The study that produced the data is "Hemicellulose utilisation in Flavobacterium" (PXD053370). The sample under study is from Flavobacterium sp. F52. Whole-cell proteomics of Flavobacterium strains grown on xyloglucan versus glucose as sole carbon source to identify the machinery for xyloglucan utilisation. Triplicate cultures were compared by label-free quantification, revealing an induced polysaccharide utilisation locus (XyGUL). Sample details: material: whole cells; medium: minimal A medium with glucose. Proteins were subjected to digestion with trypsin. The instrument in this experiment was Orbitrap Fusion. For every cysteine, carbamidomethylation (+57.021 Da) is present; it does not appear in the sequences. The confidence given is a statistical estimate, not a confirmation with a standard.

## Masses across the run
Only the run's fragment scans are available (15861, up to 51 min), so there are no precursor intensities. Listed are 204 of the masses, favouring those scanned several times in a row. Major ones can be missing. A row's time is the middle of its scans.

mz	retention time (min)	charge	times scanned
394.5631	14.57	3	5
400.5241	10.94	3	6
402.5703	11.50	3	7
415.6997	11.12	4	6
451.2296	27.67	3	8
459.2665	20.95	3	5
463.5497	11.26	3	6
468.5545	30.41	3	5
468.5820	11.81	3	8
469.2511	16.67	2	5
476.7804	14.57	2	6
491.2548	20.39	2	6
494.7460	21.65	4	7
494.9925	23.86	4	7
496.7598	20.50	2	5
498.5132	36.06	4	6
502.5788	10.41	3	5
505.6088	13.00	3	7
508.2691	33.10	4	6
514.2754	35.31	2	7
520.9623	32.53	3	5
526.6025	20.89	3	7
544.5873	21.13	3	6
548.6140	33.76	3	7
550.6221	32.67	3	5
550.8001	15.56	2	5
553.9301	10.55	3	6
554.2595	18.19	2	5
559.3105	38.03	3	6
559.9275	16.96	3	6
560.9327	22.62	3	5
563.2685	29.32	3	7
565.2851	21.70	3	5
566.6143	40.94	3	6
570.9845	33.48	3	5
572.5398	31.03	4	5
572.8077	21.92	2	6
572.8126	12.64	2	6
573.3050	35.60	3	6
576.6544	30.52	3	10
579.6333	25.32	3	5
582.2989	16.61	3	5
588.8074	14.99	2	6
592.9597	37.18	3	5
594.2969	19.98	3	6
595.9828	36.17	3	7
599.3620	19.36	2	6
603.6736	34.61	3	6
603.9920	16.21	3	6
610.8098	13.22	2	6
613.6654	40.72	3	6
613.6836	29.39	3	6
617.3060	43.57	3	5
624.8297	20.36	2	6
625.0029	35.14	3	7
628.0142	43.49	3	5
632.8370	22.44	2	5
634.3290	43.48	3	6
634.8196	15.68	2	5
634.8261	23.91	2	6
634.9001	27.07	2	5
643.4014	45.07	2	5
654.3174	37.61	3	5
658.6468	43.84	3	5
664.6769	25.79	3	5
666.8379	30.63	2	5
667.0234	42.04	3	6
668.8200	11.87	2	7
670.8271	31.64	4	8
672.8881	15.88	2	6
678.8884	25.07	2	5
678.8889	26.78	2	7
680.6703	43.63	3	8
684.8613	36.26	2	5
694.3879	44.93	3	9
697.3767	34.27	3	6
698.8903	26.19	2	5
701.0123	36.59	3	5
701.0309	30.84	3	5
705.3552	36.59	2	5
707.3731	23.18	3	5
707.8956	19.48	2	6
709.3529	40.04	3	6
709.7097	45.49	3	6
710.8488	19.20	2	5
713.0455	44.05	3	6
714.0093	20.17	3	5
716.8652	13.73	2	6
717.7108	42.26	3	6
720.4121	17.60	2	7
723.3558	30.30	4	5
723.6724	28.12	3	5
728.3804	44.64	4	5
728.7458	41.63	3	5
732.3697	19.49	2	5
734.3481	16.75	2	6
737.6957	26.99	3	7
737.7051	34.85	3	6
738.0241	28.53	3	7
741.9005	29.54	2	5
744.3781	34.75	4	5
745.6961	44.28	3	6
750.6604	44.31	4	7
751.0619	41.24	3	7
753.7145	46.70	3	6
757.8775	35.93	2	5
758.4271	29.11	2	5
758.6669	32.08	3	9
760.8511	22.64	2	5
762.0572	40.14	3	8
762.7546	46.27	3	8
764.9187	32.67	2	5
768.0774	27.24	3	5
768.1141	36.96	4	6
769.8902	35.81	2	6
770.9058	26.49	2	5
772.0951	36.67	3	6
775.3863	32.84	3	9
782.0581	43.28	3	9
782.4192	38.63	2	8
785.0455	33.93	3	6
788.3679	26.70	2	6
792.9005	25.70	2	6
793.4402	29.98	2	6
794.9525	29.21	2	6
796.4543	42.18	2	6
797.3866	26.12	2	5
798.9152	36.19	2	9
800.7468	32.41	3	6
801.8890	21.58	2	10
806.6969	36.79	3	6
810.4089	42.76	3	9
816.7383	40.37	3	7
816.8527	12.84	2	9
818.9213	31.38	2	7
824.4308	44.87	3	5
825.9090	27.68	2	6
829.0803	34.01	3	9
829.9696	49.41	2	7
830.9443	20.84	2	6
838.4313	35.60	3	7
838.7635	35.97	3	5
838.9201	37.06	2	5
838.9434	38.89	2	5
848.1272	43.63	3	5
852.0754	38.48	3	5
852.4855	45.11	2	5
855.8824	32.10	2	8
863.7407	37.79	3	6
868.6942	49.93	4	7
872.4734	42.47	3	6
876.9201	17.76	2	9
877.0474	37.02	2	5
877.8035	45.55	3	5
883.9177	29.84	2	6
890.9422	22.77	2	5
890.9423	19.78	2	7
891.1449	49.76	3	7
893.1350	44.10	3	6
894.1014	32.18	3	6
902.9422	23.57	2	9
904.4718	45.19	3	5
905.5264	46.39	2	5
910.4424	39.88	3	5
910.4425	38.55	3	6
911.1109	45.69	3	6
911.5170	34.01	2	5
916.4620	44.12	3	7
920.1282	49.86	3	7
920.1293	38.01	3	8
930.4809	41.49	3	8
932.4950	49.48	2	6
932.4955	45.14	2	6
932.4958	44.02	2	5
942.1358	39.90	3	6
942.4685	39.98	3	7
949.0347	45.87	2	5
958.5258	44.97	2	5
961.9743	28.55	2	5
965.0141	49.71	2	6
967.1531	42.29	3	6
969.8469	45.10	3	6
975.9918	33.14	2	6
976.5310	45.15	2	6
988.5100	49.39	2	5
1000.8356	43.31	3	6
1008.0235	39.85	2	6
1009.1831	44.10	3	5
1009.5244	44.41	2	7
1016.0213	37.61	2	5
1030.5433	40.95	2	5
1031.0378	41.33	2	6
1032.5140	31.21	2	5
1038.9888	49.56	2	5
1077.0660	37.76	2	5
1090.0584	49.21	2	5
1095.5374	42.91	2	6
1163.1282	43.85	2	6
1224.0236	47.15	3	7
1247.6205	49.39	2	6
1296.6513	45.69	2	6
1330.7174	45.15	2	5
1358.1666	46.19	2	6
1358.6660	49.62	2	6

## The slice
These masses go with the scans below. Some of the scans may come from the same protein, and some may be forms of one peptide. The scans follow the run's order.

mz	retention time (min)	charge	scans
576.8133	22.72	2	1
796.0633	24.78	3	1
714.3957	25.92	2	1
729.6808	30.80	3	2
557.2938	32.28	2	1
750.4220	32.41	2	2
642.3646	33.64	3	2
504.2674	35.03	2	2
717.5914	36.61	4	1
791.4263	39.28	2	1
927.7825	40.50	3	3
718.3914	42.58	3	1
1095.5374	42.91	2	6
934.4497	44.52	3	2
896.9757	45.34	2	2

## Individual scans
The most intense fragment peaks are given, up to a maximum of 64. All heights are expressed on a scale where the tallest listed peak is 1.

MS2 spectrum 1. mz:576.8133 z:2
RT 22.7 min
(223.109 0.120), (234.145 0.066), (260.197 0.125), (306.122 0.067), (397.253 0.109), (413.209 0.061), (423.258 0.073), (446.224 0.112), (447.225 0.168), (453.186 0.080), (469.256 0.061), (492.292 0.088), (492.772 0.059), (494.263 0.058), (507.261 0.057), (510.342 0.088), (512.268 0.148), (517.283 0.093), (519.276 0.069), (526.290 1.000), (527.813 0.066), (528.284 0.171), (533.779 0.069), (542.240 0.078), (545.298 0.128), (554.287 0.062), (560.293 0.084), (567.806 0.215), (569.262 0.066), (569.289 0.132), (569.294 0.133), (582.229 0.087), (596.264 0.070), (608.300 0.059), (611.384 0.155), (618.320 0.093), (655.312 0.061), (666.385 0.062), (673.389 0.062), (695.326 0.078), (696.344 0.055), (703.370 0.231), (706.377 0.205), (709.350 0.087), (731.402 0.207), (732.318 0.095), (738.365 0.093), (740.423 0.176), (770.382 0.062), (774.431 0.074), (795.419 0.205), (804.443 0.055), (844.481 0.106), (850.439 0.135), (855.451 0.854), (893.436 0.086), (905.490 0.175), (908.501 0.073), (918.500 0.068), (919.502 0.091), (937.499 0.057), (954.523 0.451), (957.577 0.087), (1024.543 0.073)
Labelled peaks:
260.197  y2
397.253  y3
510.342  y4
611.384  y5
740.423  y6
855.451  y7
954.523  y8
526.290  y9^2
413.209  b4
542.240  b5
893.436  b8
447.225  b8^2
937.499  y8-17
469.256  y8-17^2
517.283  y9-18^2
738.365  b7-18
567.806  p-18^2
Likeliest peptide: TPVDETLHLK (0.99)

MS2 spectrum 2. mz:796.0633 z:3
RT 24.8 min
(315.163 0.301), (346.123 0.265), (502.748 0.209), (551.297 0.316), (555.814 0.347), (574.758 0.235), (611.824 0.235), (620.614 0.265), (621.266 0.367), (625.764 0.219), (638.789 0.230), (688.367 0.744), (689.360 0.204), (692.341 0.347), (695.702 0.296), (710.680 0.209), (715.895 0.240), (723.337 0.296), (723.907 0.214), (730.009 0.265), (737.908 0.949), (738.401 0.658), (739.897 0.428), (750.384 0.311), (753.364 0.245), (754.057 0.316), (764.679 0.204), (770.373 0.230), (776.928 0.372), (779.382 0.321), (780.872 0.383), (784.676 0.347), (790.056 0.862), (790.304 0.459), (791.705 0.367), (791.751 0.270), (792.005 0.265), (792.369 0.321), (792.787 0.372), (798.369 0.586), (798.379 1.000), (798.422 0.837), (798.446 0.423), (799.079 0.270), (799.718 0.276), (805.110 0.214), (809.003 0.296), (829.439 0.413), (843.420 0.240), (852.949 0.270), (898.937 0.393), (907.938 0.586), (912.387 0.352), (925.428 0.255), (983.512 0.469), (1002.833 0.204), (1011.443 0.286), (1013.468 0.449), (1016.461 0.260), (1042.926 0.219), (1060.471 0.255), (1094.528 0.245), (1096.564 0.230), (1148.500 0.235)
Labelled peaks:
912.387  y8
1011.443  y9
1148.500  y10
574.758  y10^2
638.789  y11^2
779.382  y14^2
843.420  y15^2
907.938  y16^2
753.364  y21^3
315.163  b3
829.439  b8
555.814  b11^2
688.367  b13^2
737.908  b14^2
770.373  y14-18^2
898.937  y16-18^2
790.056  p-18^3
Likeliest peptide: KADGSLEKLPAQHVDTGMGFER (0.90)

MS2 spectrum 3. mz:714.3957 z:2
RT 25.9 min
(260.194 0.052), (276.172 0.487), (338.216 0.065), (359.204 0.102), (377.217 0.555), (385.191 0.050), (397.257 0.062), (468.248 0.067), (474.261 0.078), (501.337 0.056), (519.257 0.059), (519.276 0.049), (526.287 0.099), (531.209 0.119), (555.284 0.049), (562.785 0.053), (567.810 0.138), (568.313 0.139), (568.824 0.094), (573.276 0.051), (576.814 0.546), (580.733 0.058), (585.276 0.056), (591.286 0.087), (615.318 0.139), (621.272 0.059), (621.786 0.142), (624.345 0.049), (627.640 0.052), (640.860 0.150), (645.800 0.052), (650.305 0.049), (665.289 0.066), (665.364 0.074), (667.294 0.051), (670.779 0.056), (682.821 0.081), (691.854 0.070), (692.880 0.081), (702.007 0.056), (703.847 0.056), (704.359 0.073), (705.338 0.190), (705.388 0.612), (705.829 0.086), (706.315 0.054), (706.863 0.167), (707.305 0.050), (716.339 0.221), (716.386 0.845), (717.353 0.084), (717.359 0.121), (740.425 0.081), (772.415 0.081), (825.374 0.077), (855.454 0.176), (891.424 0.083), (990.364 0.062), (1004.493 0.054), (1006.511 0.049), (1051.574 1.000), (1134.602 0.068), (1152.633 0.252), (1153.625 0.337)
Relative to scan 1, this peptide measures about 275.16 Da heavier. The peaks in common include scan 1's y2, y3, y6, y7 and y9^2.
Labelled peaks:
260.194  y2
397.257  y3
740.425  y6
855.454  y7
1051.574  y9
526.287  y9^2
1152.633  y10
576.814  y10^2
640.860  y11^2
276.172  b2
377.217  b3
1134.602  y10-18
567.810  y10-18^2
359.204  b3-18
705.388  p-18^2
568.313  y10-18^2 13C
Likeliest peptide: FKTPVDETLHLK (0.99)

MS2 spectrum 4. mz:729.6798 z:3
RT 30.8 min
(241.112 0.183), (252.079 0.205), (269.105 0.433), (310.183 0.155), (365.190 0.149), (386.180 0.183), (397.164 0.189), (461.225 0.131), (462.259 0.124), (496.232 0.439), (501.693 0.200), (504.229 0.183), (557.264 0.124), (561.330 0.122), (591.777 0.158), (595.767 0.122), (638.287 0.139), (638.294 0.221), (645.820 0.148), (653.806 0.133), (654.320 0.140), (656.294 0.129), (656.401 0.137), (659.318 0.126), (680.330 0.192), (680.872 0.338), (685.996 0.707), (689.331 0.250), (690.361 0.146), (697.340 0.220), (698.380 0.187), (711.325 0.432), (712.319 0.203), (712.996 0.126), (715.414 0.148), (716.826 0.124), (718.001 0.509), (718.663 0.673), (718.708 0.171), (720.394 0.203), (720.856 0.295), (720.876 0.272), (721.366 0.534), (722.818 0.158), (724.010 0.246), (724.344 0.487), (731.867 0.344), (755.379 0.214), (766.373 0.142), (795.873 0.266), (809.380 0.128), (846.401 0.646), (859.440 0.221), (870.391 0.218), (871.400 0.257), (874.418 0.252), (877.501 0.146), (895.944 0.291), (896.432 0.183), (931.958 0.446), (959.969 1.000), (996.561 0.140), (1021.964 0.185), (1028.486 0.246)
Labelled peaks:
656.294  y5
755.379  y6
870.391  y7
504.229  y8^2
795.873  y15^2
846.401  y16^2
895.944  y17^2
959.969  y19^2
1028.486  y20^2
685.996  y20^3
269.105  b2
397.164  b4
496.232  b5
659.318  b14^2
716.826  b15^2
766.373  b16^2
638.294  y5-18
461.225  b10-18^2
241.112  a2
724.010  p-17^3
365.190  int. HGAV
724.344  p-17^3 13C
Likeliest peptide: MHGAVTLGDGGALHDVTNMYK (0.90)

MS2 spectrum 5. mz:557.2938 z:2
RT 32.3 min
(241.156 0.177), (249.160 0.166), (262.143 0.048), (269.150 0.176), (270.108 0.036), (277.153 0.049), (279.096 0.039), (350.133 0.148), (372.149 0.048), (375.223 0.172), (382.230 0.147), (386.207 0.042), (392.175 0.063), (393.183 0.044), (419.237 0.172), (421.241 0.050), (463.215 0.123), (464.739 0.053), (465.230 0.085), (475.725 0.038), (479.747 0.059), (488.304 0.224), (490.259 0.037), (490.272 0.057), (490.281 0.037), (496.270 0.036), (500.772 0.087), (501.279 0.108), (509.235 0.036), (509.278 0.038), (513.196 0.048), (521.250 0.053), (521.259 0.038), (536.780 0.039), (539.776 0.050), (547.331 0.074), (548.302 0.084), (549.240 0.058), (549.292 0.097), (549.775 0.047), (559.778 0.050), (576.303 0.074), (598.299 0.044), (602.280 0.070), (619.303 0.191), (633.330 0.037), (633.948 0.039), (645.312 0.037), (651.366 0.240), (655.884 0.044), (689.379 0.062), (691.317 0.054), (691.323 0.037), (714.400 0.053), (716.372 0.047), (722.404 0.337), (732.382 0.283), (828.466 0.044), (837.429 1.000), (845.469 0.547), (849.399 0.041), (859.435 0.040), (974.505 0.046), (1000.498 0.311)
Labelled peaks:
375.223  y3
488.304  y4
651.366  y5
722.404  y6
837.429  y7
1000.498  y8
277.153  b2
392.175  b3
463.215  b4
249.160  a2
350.133  int. YDA
513.196  int. YDAY
Likeliest peptide: LYDAYLLDK (0.99)

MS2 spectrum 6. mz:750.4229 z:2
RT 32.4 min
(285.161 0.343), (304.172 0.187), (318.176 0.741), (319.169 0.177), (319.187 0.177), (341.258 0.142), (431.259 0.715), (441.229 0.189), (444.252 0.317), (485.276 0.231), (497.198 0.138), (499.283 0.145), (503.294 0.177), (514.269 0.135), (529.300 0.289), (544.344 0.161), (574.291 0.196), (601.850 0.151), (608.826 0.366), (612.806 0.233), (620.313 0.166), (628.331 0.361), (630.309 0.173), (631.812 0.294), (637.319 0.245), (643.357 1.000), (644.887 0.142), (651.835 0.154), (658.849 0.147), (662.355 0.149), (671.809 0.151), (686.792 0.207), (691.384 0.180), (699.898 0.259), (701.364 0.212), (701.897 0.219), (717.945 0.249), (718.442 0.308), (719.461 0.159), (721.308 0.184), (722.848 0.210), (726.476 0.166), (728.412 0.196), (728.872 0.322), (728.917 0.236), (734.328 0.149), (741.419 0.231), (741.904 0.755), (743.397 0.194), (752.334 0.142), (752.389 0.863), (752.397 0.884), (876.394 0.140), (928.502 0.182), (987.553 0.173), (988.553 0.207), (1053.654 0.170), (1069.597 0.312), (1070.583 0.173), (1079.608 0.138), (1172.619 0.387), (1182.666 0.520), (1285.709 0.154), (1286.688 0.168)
Labelled peaks:
318.176  y3
431.259  y4
544.344  y5
529.300  y9^2
1172.619  y10
1285.709  y11
643.357  y11^2
699.898  y12^2
1182.666  b10
691.384  y12-17^2
741.419  p-18^2
741.904  p-17^2
Likeliest peptide: TLIDEDRIILGNK (0.99)

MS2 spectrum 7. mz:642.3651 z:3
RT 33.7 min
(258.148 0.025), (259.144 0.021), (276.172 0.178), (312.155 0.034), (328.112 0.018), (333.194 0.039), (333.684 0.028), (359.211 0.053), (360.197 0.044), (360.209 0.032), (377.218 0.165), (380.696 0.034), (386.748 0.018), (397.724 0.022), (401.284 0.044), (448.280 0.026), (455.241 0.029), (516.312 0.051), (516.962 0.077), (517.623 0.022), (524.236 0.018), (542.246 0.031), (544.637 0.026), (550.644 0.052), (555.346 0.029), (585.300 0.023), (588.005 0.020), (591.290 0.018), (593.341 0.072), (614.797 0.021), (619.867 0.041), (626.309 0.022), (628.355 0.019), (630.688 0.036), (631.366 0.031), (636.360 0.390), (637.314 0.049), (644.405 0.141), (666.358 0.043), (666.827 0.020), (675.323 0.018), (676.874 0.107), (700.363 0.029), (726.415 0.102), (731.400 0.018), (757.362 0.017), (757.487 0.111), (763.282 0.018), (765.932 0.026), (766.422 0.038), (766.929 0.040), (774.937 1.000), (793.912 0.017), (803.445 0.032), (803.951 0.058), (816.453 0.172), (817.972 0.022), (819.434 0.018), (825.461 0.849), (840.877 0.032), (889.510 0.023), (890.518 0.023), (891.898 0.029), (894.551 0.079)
Against scan 3, the neutral mass is about 497.30 Da heavier. Shared peaks include that scan's b2 and b3. Moved by the same mass, divided by the ion's charge: scan 3's y2 to 757.487 (y6 here), y3 to 894.551 (y7 here), y9^2 to 774.937 (y13^2 here), y10^2 to 825.461 (y14^2 here), y11^2 to 889.510 (y15^2 here).
Labelled peaks:
401.284  y3
516.312  y4
644.405  y5
757.487  y6
894.551  y7
676.874  y11^2
726.415  y12^2
774.937  y13^2
516.962  y13^3
825.461  y14^2
550.644  y14^3
889.510  y15^2
593.341  y15^3
276.172  b2
377.218  b3
819.434  b14^2
765.932  y13-18^2
766.422  y13-17^2
816.453  y14-18^2
259.144  b2-17
359.211  b3-18
360.197  b3-17
636.360  p-18^3
312.155  int. PVD
542.246  int. PVDET
766.929  y13-17^2 13C
Likeliest peptide: FKTPVDETLHLKDIIR (0.99)

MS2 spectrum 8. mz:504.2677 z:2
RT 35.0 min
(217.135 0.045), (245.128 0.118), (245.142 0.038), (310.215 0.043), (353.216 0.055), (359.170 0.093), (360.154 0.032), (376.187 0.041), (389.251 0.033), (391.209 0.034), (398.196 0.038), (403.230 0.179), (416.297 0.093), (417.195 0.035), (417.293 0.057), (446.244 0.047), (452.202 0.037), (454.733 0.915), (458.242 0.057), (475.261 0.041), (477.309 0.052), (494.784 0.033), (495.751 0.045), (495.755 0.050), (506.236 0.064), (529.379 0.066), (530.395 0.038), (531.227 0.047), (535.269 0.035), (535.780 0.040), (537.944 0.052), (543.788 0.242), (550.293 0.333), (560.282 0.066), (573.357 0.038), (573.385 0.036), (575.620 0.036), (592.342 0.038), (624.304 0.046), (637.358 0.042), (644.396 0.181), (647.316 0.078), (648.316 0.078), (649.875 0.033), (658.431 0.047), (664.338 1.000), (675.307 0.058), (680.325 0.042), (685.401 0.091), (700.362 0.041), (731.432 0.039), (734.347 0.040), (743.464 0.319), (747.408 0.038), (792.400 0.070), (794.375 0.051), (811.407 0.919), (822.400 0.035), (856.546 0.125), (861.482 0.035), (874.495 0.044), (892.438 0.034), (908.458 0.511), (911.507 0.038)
Labelled peaks:
403.230  y3
550.293  y4
664.338  y5
811.407  y6
908.458  y7
454.733  y7^2
458.242  b4
647.316  y5-17
794.375  y6-17
495.755  p-17^2
245.128  int. PF
359.170  int. PFN
376.187  int. FID
506.236  int. PFNF
734.347  int. PFNFID
Likeliest peptide: VPFNFIDR (0.99)

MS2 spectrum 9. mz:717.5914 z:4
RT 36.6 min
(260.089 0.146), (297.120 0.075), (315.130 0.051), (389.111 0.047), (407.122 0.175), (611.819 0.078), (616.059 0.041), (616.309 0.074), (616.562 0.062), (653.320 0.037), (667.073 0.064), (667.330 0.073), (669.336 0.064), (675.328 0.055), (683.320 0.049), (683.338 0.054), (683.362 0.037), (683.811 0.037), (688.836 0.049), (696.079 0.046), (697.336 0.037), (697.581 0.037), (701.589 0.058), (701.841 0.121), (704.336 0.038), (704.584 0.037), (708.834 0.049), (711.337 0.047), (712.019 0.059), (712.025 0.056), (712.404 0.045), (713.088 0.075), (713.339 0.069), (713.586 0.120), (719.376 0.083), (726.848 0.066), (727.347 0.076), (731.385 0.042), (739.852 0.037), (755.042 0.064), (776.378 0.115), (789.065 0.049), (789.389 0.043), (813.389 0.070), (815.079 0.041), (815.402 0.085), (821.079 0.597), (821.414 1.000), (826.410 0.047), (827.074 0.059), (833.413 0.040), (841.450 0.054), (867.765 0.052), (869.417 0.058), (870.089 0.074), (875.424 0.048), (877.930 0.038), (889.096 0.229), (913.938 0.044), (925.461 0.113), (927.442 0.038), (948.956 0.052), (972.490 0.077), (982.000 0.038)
Labelled peaks:
712.404  y6
841.450  y7
972.490  y8
611.819  y10^2
669.336  y11^2
726.848  y12^2
776.378  y13^2
925.461  y16^2
982.000  y17^2
755.042  y19^3
821.079  y21^3
870.089  y22^3
889.096  y23^3
667.073  y23^4
927.442  y24^3
260.089  b3
407.122  b4
389.111  b4-18
701.589  p-64^4
713.088  p-18^4
713.339  p-17^4
667.330  y23^4 13C
701.841  p-64^4 13C
713.586  p-17^4 13C
727.347  y12^2 13C
821.414  y21^3 13C
Likeliest peptide: SDGM[Oxidation]PTYHLANIVDDHLMETSHVIR (0.99)

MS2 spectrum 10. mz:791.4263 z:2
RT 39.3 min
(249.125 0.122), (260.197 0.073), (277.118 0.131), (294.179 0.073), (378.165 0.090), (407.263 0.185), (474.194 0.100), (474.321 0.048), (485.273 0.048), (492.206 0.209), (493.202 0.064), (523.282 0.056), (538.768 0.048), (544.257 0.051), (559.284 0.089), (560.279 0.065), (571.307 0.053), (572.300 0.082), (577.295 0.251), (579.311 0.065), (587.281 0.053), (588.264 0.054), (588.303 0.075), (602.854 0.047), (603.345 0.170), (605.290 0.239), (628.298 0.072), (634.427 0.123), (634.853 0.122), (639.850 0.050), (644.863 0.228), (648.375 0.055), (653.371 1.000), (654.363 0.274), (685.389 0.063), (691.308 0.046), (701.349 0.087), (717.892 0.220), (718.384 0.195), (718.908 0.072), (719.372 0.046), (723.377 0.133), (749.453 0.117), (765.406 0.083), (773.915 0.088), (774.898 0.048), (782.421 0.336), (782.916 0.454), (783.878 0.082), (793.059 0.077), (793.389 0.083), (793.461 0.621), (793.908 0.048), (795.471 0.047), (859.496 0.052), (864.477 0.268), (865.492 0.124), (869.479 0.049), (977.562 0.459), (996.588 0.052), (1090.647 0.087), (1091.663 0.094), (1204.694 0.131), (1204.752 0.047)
Labelled peaks:
294.179  y2
407.263  y3
634.427  y5
749.453  y6
864.477  y7
977.562  y8
1090.647  y9
1204.694  y10
602.854  y10^2
653.371  y11^2
717.892  y12^2
277.118  b2
378.165  b3
492.206  b4
605.290  b5
718.384  b6
538.768  b9^2
588.303  b10^2
644.863  y11-17^2
474.194  b4-18
587.281  b5-18
588.264  b5-17
701.349  b6-17
249.125  a2
577.295  a5
782.421  p-18^2
782.916  p-17^2
Likeliest peptide: FETNLLDDKVLFK (0.99)

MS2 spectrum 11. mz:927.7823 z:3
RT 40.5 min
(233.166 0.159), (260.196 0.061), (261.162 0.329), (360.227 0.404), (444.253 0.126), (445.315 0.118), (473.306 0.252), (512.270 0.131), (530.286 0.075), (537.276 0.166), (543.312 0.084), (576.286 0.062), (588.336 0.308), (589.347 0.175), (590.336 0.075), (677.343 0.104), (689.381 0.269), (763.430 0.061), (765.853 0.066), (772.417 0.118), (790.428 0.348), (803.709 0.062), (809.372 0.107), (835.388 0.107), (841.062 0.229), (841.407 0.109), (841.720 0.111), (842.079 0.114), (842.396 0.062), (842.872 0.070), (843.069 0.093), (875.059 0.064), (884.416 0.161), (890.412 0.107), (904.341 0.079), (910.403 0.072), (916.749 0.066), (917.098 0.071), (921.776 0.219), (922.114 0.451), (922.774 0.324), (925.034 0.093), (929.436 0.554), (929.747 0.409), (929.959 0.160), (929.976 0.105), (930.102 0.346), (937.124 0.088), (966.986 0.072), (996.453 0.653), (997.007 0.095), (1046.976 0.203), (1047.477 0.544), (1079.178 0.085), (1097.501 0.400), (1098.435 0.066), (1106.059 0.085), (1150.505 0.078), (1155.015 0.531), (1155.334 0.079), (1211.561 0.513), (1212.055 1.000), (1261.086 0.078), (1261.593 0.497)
Labelled peaks:
260.196  y2
537.276  y9^2
996.453  y17^2
1046.976  y18^2
1097.501  y19^2
1155.015  y20^2
1211.561  y21^2
1261.086  y22^2
841.062  y22^3
261.162  b2
360.227  b3
473.306  b4
588.336  b5
689.381  b6
790.428  b7
772.417  b7-18
233.166  a2
445.315  a4
921.776  p-18^3
922.114  p-17^3
1212.055  y21^2 13C
Likeliest peptide: LFVIDTTPFSDDEDLPSEEQKDLK (0.90)

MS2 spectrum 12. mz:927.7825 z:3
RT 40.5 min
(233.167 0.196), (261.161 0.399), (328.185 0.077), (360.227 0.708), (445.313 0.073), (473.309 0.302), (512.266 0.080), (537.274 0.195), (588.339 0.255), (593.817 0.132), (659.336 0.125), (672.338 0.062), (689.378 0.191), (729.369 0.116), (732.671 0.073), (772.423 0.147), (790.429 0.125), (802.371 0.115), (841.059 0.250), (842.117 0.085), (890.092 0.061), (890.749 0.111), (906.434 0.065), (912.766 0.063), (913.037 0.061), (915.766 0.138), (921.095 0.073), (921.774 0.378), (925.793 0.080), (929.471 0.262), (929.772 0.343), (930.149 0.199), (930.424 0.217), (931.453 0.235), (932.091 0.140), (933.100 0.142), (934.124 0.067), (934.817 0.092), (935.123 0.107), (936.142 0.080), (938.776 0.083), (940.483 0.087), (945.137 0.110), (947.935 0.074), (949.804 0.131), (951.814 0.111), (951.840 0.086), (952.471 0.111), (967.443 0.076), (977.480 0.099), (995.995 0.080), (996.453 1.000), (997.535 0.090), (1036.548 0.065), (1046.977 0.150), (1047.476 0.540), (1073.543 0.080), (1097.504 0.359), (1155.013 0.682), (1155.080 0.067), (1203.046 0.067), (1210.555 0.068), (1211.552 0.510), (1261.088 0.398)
Same precursor as scan 11 and at about the same time. Shared peaks include that scan's y9^2, y17^2, y18^2, y19^2, y20^2, y21^2, y22^2 and y22^3.
Labelled peaks:
1073.543  y9
537.274  y9^2
593.817  y10^2
947.935  y16^2
996.453  y17^2
1046.977  y18^2
1097.504  y19^2
1155.013  y20^2
1211.552  y21^2
1261.088  y22^2
841.059  y22^3
261.161  b2
360.227  b3
473.309  b4
588.339  b5
689.378  b6
790.429  b7
1203.046  y21-17^2
772.423  b7-18
233.167  a2
445.313  a4
921.774  p-18^3
328.185  int. VID
Likeliest peptide: LFVIDTTPFSDDEDLPSEEQKDLK (0.90)

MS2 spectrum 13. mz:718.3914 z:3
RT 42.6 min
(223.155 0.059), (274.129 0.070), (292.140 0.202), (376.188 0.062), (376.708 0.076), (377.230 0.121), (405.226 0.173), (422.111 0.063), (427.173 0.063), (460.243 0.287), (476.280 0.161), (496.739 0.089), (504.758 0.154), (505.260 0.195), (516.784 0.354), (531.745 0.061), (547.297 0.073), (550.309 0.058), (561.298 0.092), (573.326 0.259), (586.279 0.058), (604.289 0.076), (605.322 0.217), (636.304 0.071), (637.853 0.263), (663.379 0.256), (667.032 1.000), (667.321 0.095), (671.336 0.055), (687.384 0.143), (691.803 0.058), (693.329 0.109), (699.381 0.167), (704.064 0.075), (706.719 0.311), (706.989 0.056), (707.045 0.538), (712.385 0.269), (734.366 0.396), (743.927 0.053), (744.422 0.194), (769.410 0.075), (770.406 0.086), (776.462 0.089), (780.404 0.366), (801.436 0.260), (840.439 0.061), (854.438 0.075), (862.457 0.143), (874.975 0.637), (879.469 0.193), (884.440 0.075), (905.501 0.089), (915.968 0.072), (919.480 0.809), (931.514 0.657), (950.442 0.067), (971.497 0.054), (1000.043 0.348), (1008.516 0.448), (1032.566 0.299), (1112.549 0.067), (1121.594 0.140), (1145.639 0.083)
Labelled peaks:
476.280  y4
605.322  y5
734.366  y6
862.457  y7
919.480  y8
460.243  y8^2
1032.566  y9
516.784  y9^2
1145.639  y10
573.326  y10^2
637.853  y11^2
687.384  y12^2
743.927  y13^2
801.436  y14^2
874.975  y15^2
931.514  y16^2
1000.043  y17^2
667.032  y17^3
699.381  y18^3
292.140  b3
405.226  b4
667.321  b6
780.404  b7
879.469  b8
1008.516  b9
504.758  b9^2
1121.594  b10
561.298  b10^2
274.129  b3-18
377.230  a4
712.385  p-18^3
376.188  int. LFD
505.260  b9^2 13C
Likeliest peptide: GPHLFDIVEIIGKEETISR (0.99)

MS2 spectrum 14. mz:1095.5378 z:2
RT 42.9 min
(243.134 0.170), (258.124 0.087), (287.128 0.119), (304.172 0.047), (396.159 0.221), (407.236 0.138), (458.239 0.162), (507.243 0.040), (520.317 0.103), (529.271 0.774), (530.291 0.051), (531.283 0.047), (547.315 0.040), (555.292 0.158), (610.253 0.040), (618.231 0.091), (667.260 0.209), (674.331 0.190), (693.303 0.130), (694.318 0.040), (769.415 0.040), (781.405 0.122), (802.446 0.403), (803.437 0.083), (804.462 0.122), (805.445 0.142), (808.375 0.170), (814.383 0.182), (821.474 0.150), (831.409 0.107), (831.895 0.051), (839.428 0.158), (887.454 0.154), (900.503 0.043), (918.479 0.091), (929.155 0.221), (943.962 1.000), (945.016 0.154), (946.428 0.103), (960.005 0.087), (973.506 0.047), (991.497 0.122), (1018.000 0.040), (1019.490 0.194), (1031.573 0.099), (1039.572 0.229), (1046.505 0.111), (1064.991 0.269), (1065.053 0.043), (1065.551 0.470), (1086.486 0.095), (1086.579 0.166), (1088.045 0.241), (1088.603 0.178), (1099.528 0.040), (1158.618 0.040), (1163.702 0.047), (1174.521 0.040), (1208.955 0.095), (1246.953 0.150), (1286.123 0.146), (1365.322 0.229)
Labelled peaks:
802.446  y8
1158.618  y11
831.409  y16^2
943.962  y19^2
458.239  b5
529.271  b6
814.383  b9
Likeliest peptide: VGFPGAPMGMSQLDPSIGGIMK (0.90)

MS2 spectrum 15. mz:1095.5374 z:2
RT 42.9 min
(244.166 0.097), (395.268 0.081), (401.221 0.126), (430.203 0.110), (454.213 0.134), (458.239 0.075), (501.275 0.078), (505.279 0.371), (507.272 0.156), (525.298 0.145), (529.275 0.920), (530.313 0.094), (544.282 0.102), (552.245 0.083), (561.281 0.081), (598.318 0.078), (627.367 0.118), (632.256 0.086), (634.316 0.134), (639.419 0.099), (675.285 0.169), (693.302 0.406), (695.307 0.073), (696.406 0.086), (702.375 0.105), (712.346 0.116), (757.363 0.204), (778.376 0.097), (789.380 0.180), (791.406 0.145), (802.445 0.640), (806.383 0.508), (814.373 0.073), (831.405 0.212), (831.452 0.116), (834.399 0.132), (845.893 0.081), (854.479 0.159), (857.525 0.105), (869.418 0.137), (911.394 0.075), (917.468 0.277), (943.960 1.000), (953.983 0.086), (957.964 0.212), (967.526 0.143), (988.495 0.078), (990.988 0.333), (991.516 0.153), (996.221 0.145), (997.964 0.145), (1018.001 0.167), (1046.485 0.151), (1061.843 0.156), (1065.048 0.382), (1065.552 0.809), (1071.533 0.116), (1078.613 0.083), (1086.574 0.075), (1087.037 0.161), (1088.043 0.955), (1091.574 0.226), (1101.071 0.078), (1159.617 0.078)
The same precursor as scan 14 and at about the same time. Shared peaks include that scan's b5, b6, y8, y16^2 and y19^2.
Labelled peaks:
505.279  y5
802.445  y8
917.468  y9
831.405  y16^2
943.960  y19^2
401.221  b4
458.239  b5
529.275  b6
757.363  b8
454.213  int. PGAPM
525.298  int. PSIGGI
632.256  int. PMGMSQ
Likeliest peptide: VGFPGAPMGMSQLDPSIGGIMK (0.90)

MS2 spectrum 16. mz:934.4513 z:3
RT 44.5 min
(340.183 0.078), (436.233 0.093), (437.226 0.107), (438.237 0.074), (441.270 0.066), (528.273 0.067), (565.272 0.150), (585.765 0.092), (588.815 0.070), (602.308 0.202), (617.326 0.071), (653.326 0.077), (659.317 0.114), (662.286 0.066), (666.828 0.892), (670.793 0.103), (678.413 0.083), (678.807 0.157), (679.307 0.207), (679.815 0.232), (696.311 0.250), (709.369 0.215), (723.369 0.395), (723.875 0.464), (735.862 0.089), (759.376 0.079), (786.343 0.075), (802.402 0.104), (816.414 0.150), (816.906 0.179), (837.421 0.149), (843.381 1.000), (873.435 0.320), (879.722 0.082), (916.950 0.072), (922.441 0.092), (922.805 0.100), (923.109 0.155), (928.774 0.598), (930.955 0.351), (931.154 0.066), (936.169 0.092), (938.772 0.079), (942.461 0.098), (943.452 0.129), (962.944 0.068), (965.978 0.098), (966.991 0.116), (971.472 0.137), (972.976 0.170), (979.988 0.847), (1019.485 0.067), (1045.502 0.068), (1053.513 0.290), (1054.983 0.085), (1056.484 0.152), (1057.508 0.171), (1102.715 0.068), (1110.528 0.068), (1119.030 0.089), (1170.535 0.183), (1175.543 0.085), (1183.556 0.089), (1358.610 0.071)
Labelled peaks:
436.233  y3
565.272  y4
696.311  y5
843.381  y6
942.461  y7
1056.484  y8
1170.535  y9
585.765  y9^2
678.807  y10^2
528.273  b5
602.308  b11^2
666.828  b12^2
723.369  b13^2
816.414  b14^2
873.435  b15^2
979.988  b17^2
1053.513  b18^2
1119.030  b19^2
1183.556  b20^2
971.472  b17-17^2
1110.528  b19-17^2
928.774  p-17^3
441.270  int. VVEI
679.307  y10^2 13C
723.875  b13^2 13C
Likeliest peptide: SLVNNDHPQVVEIWNNVFMEFNR (0.99)

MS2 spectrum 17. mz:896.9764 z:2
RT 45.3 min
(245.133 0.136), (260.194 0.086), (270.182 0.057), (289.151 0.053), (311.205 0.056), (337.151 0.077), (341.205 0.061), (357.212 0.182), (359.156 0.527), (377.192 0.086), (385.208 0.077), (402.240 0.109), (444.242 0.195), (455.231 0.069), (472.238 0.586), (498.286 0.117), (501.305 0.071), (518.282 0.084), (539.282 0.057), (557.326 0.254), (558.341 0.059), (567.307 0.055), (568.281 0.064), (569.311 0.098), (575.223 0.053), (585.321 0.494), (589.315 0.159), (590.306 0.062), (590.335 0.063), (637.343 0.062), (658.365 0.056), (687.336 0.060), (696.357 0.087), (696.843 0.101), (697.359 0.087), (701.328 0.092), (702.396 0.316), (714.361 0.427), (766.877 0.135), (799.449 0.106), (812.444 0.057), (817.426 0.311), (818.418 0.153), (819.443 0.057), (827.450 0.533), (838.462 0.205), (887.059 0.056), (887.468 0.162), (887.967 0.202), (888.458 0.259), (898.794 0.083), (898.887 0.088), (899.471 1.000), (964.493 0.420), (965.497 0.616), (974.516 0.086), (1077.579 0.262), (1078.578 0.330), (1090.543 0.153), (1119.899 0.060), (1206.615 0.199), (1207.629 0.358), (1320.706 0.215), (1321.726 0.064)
Labelled peaks: -
Likeliest peptide: not identified
A peptide near this m/z would explain some peaks: DKDILEIFDLAEEIK/2 at m/z 895.97, with b3 359.156, b4 472.238, y4 518.282, b5 585.321, y5 589.315, y7 817.426, b7 827.450, y8 964.493, b8 974.516, y9 1077.579

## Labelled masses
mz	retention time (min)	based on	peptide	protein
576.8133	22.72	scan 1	TPVDETLHLK	gltX
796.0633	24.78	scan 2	KADGSLEKLPAQHVDTGMGFER	alaS
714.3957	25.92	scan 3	FKTPVDETLHLK	gltX
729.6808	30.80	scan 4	MHGAVTLGDGGALHDVTNMYK	-
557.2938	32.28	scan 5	LYDAYLLDK	-
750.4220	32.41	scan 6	TLIDEDRIILGNK	alaS
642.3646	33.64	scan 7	FKTPVDETLHLKDIIR	gltX
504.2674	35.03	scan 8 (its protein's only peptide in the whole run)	VPFNFIDR	Transcriptional regulator, GntR family (A0ABY0M205) (rests on one peptide)
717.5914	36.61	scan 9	SDGM[Oxidation]PTYHLANIVDDHLMETSHVIR	gltX
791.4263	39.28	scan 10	FETNLLDDKVLFK	gltX
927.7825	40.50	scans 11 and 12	LFVIDTTPFSDDEDLPSEEQKDLK	def
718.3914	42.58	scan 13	GPHLFDIVEIIGKEETISR	gltX
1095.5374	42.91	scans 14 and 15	VGFPGAPMGMSQLDPSIGGIMK	-
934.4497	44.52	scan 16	SLVNNDHPQVVEIWNNVFMEFNR	alaS
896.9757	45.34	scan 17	not assigned	-

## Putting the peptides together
- Scans 1, 3, 7, 9, 10 and 13: 6 peptides of Glutamate--tRNA ligase (gltX, A0ABY0LFA9, Flavobacterium anhuiense). These scans cover residues 171-186, 191-228 and 482-500 of its 508 residues.
- Scans 2, 6 and 16: 3 peptides of Alanine--tRNA ligase (alaS, A0A444W134, Flavobacterium anhuiense). These scans cover residues 149-161 and 197-241 of its 879 residues.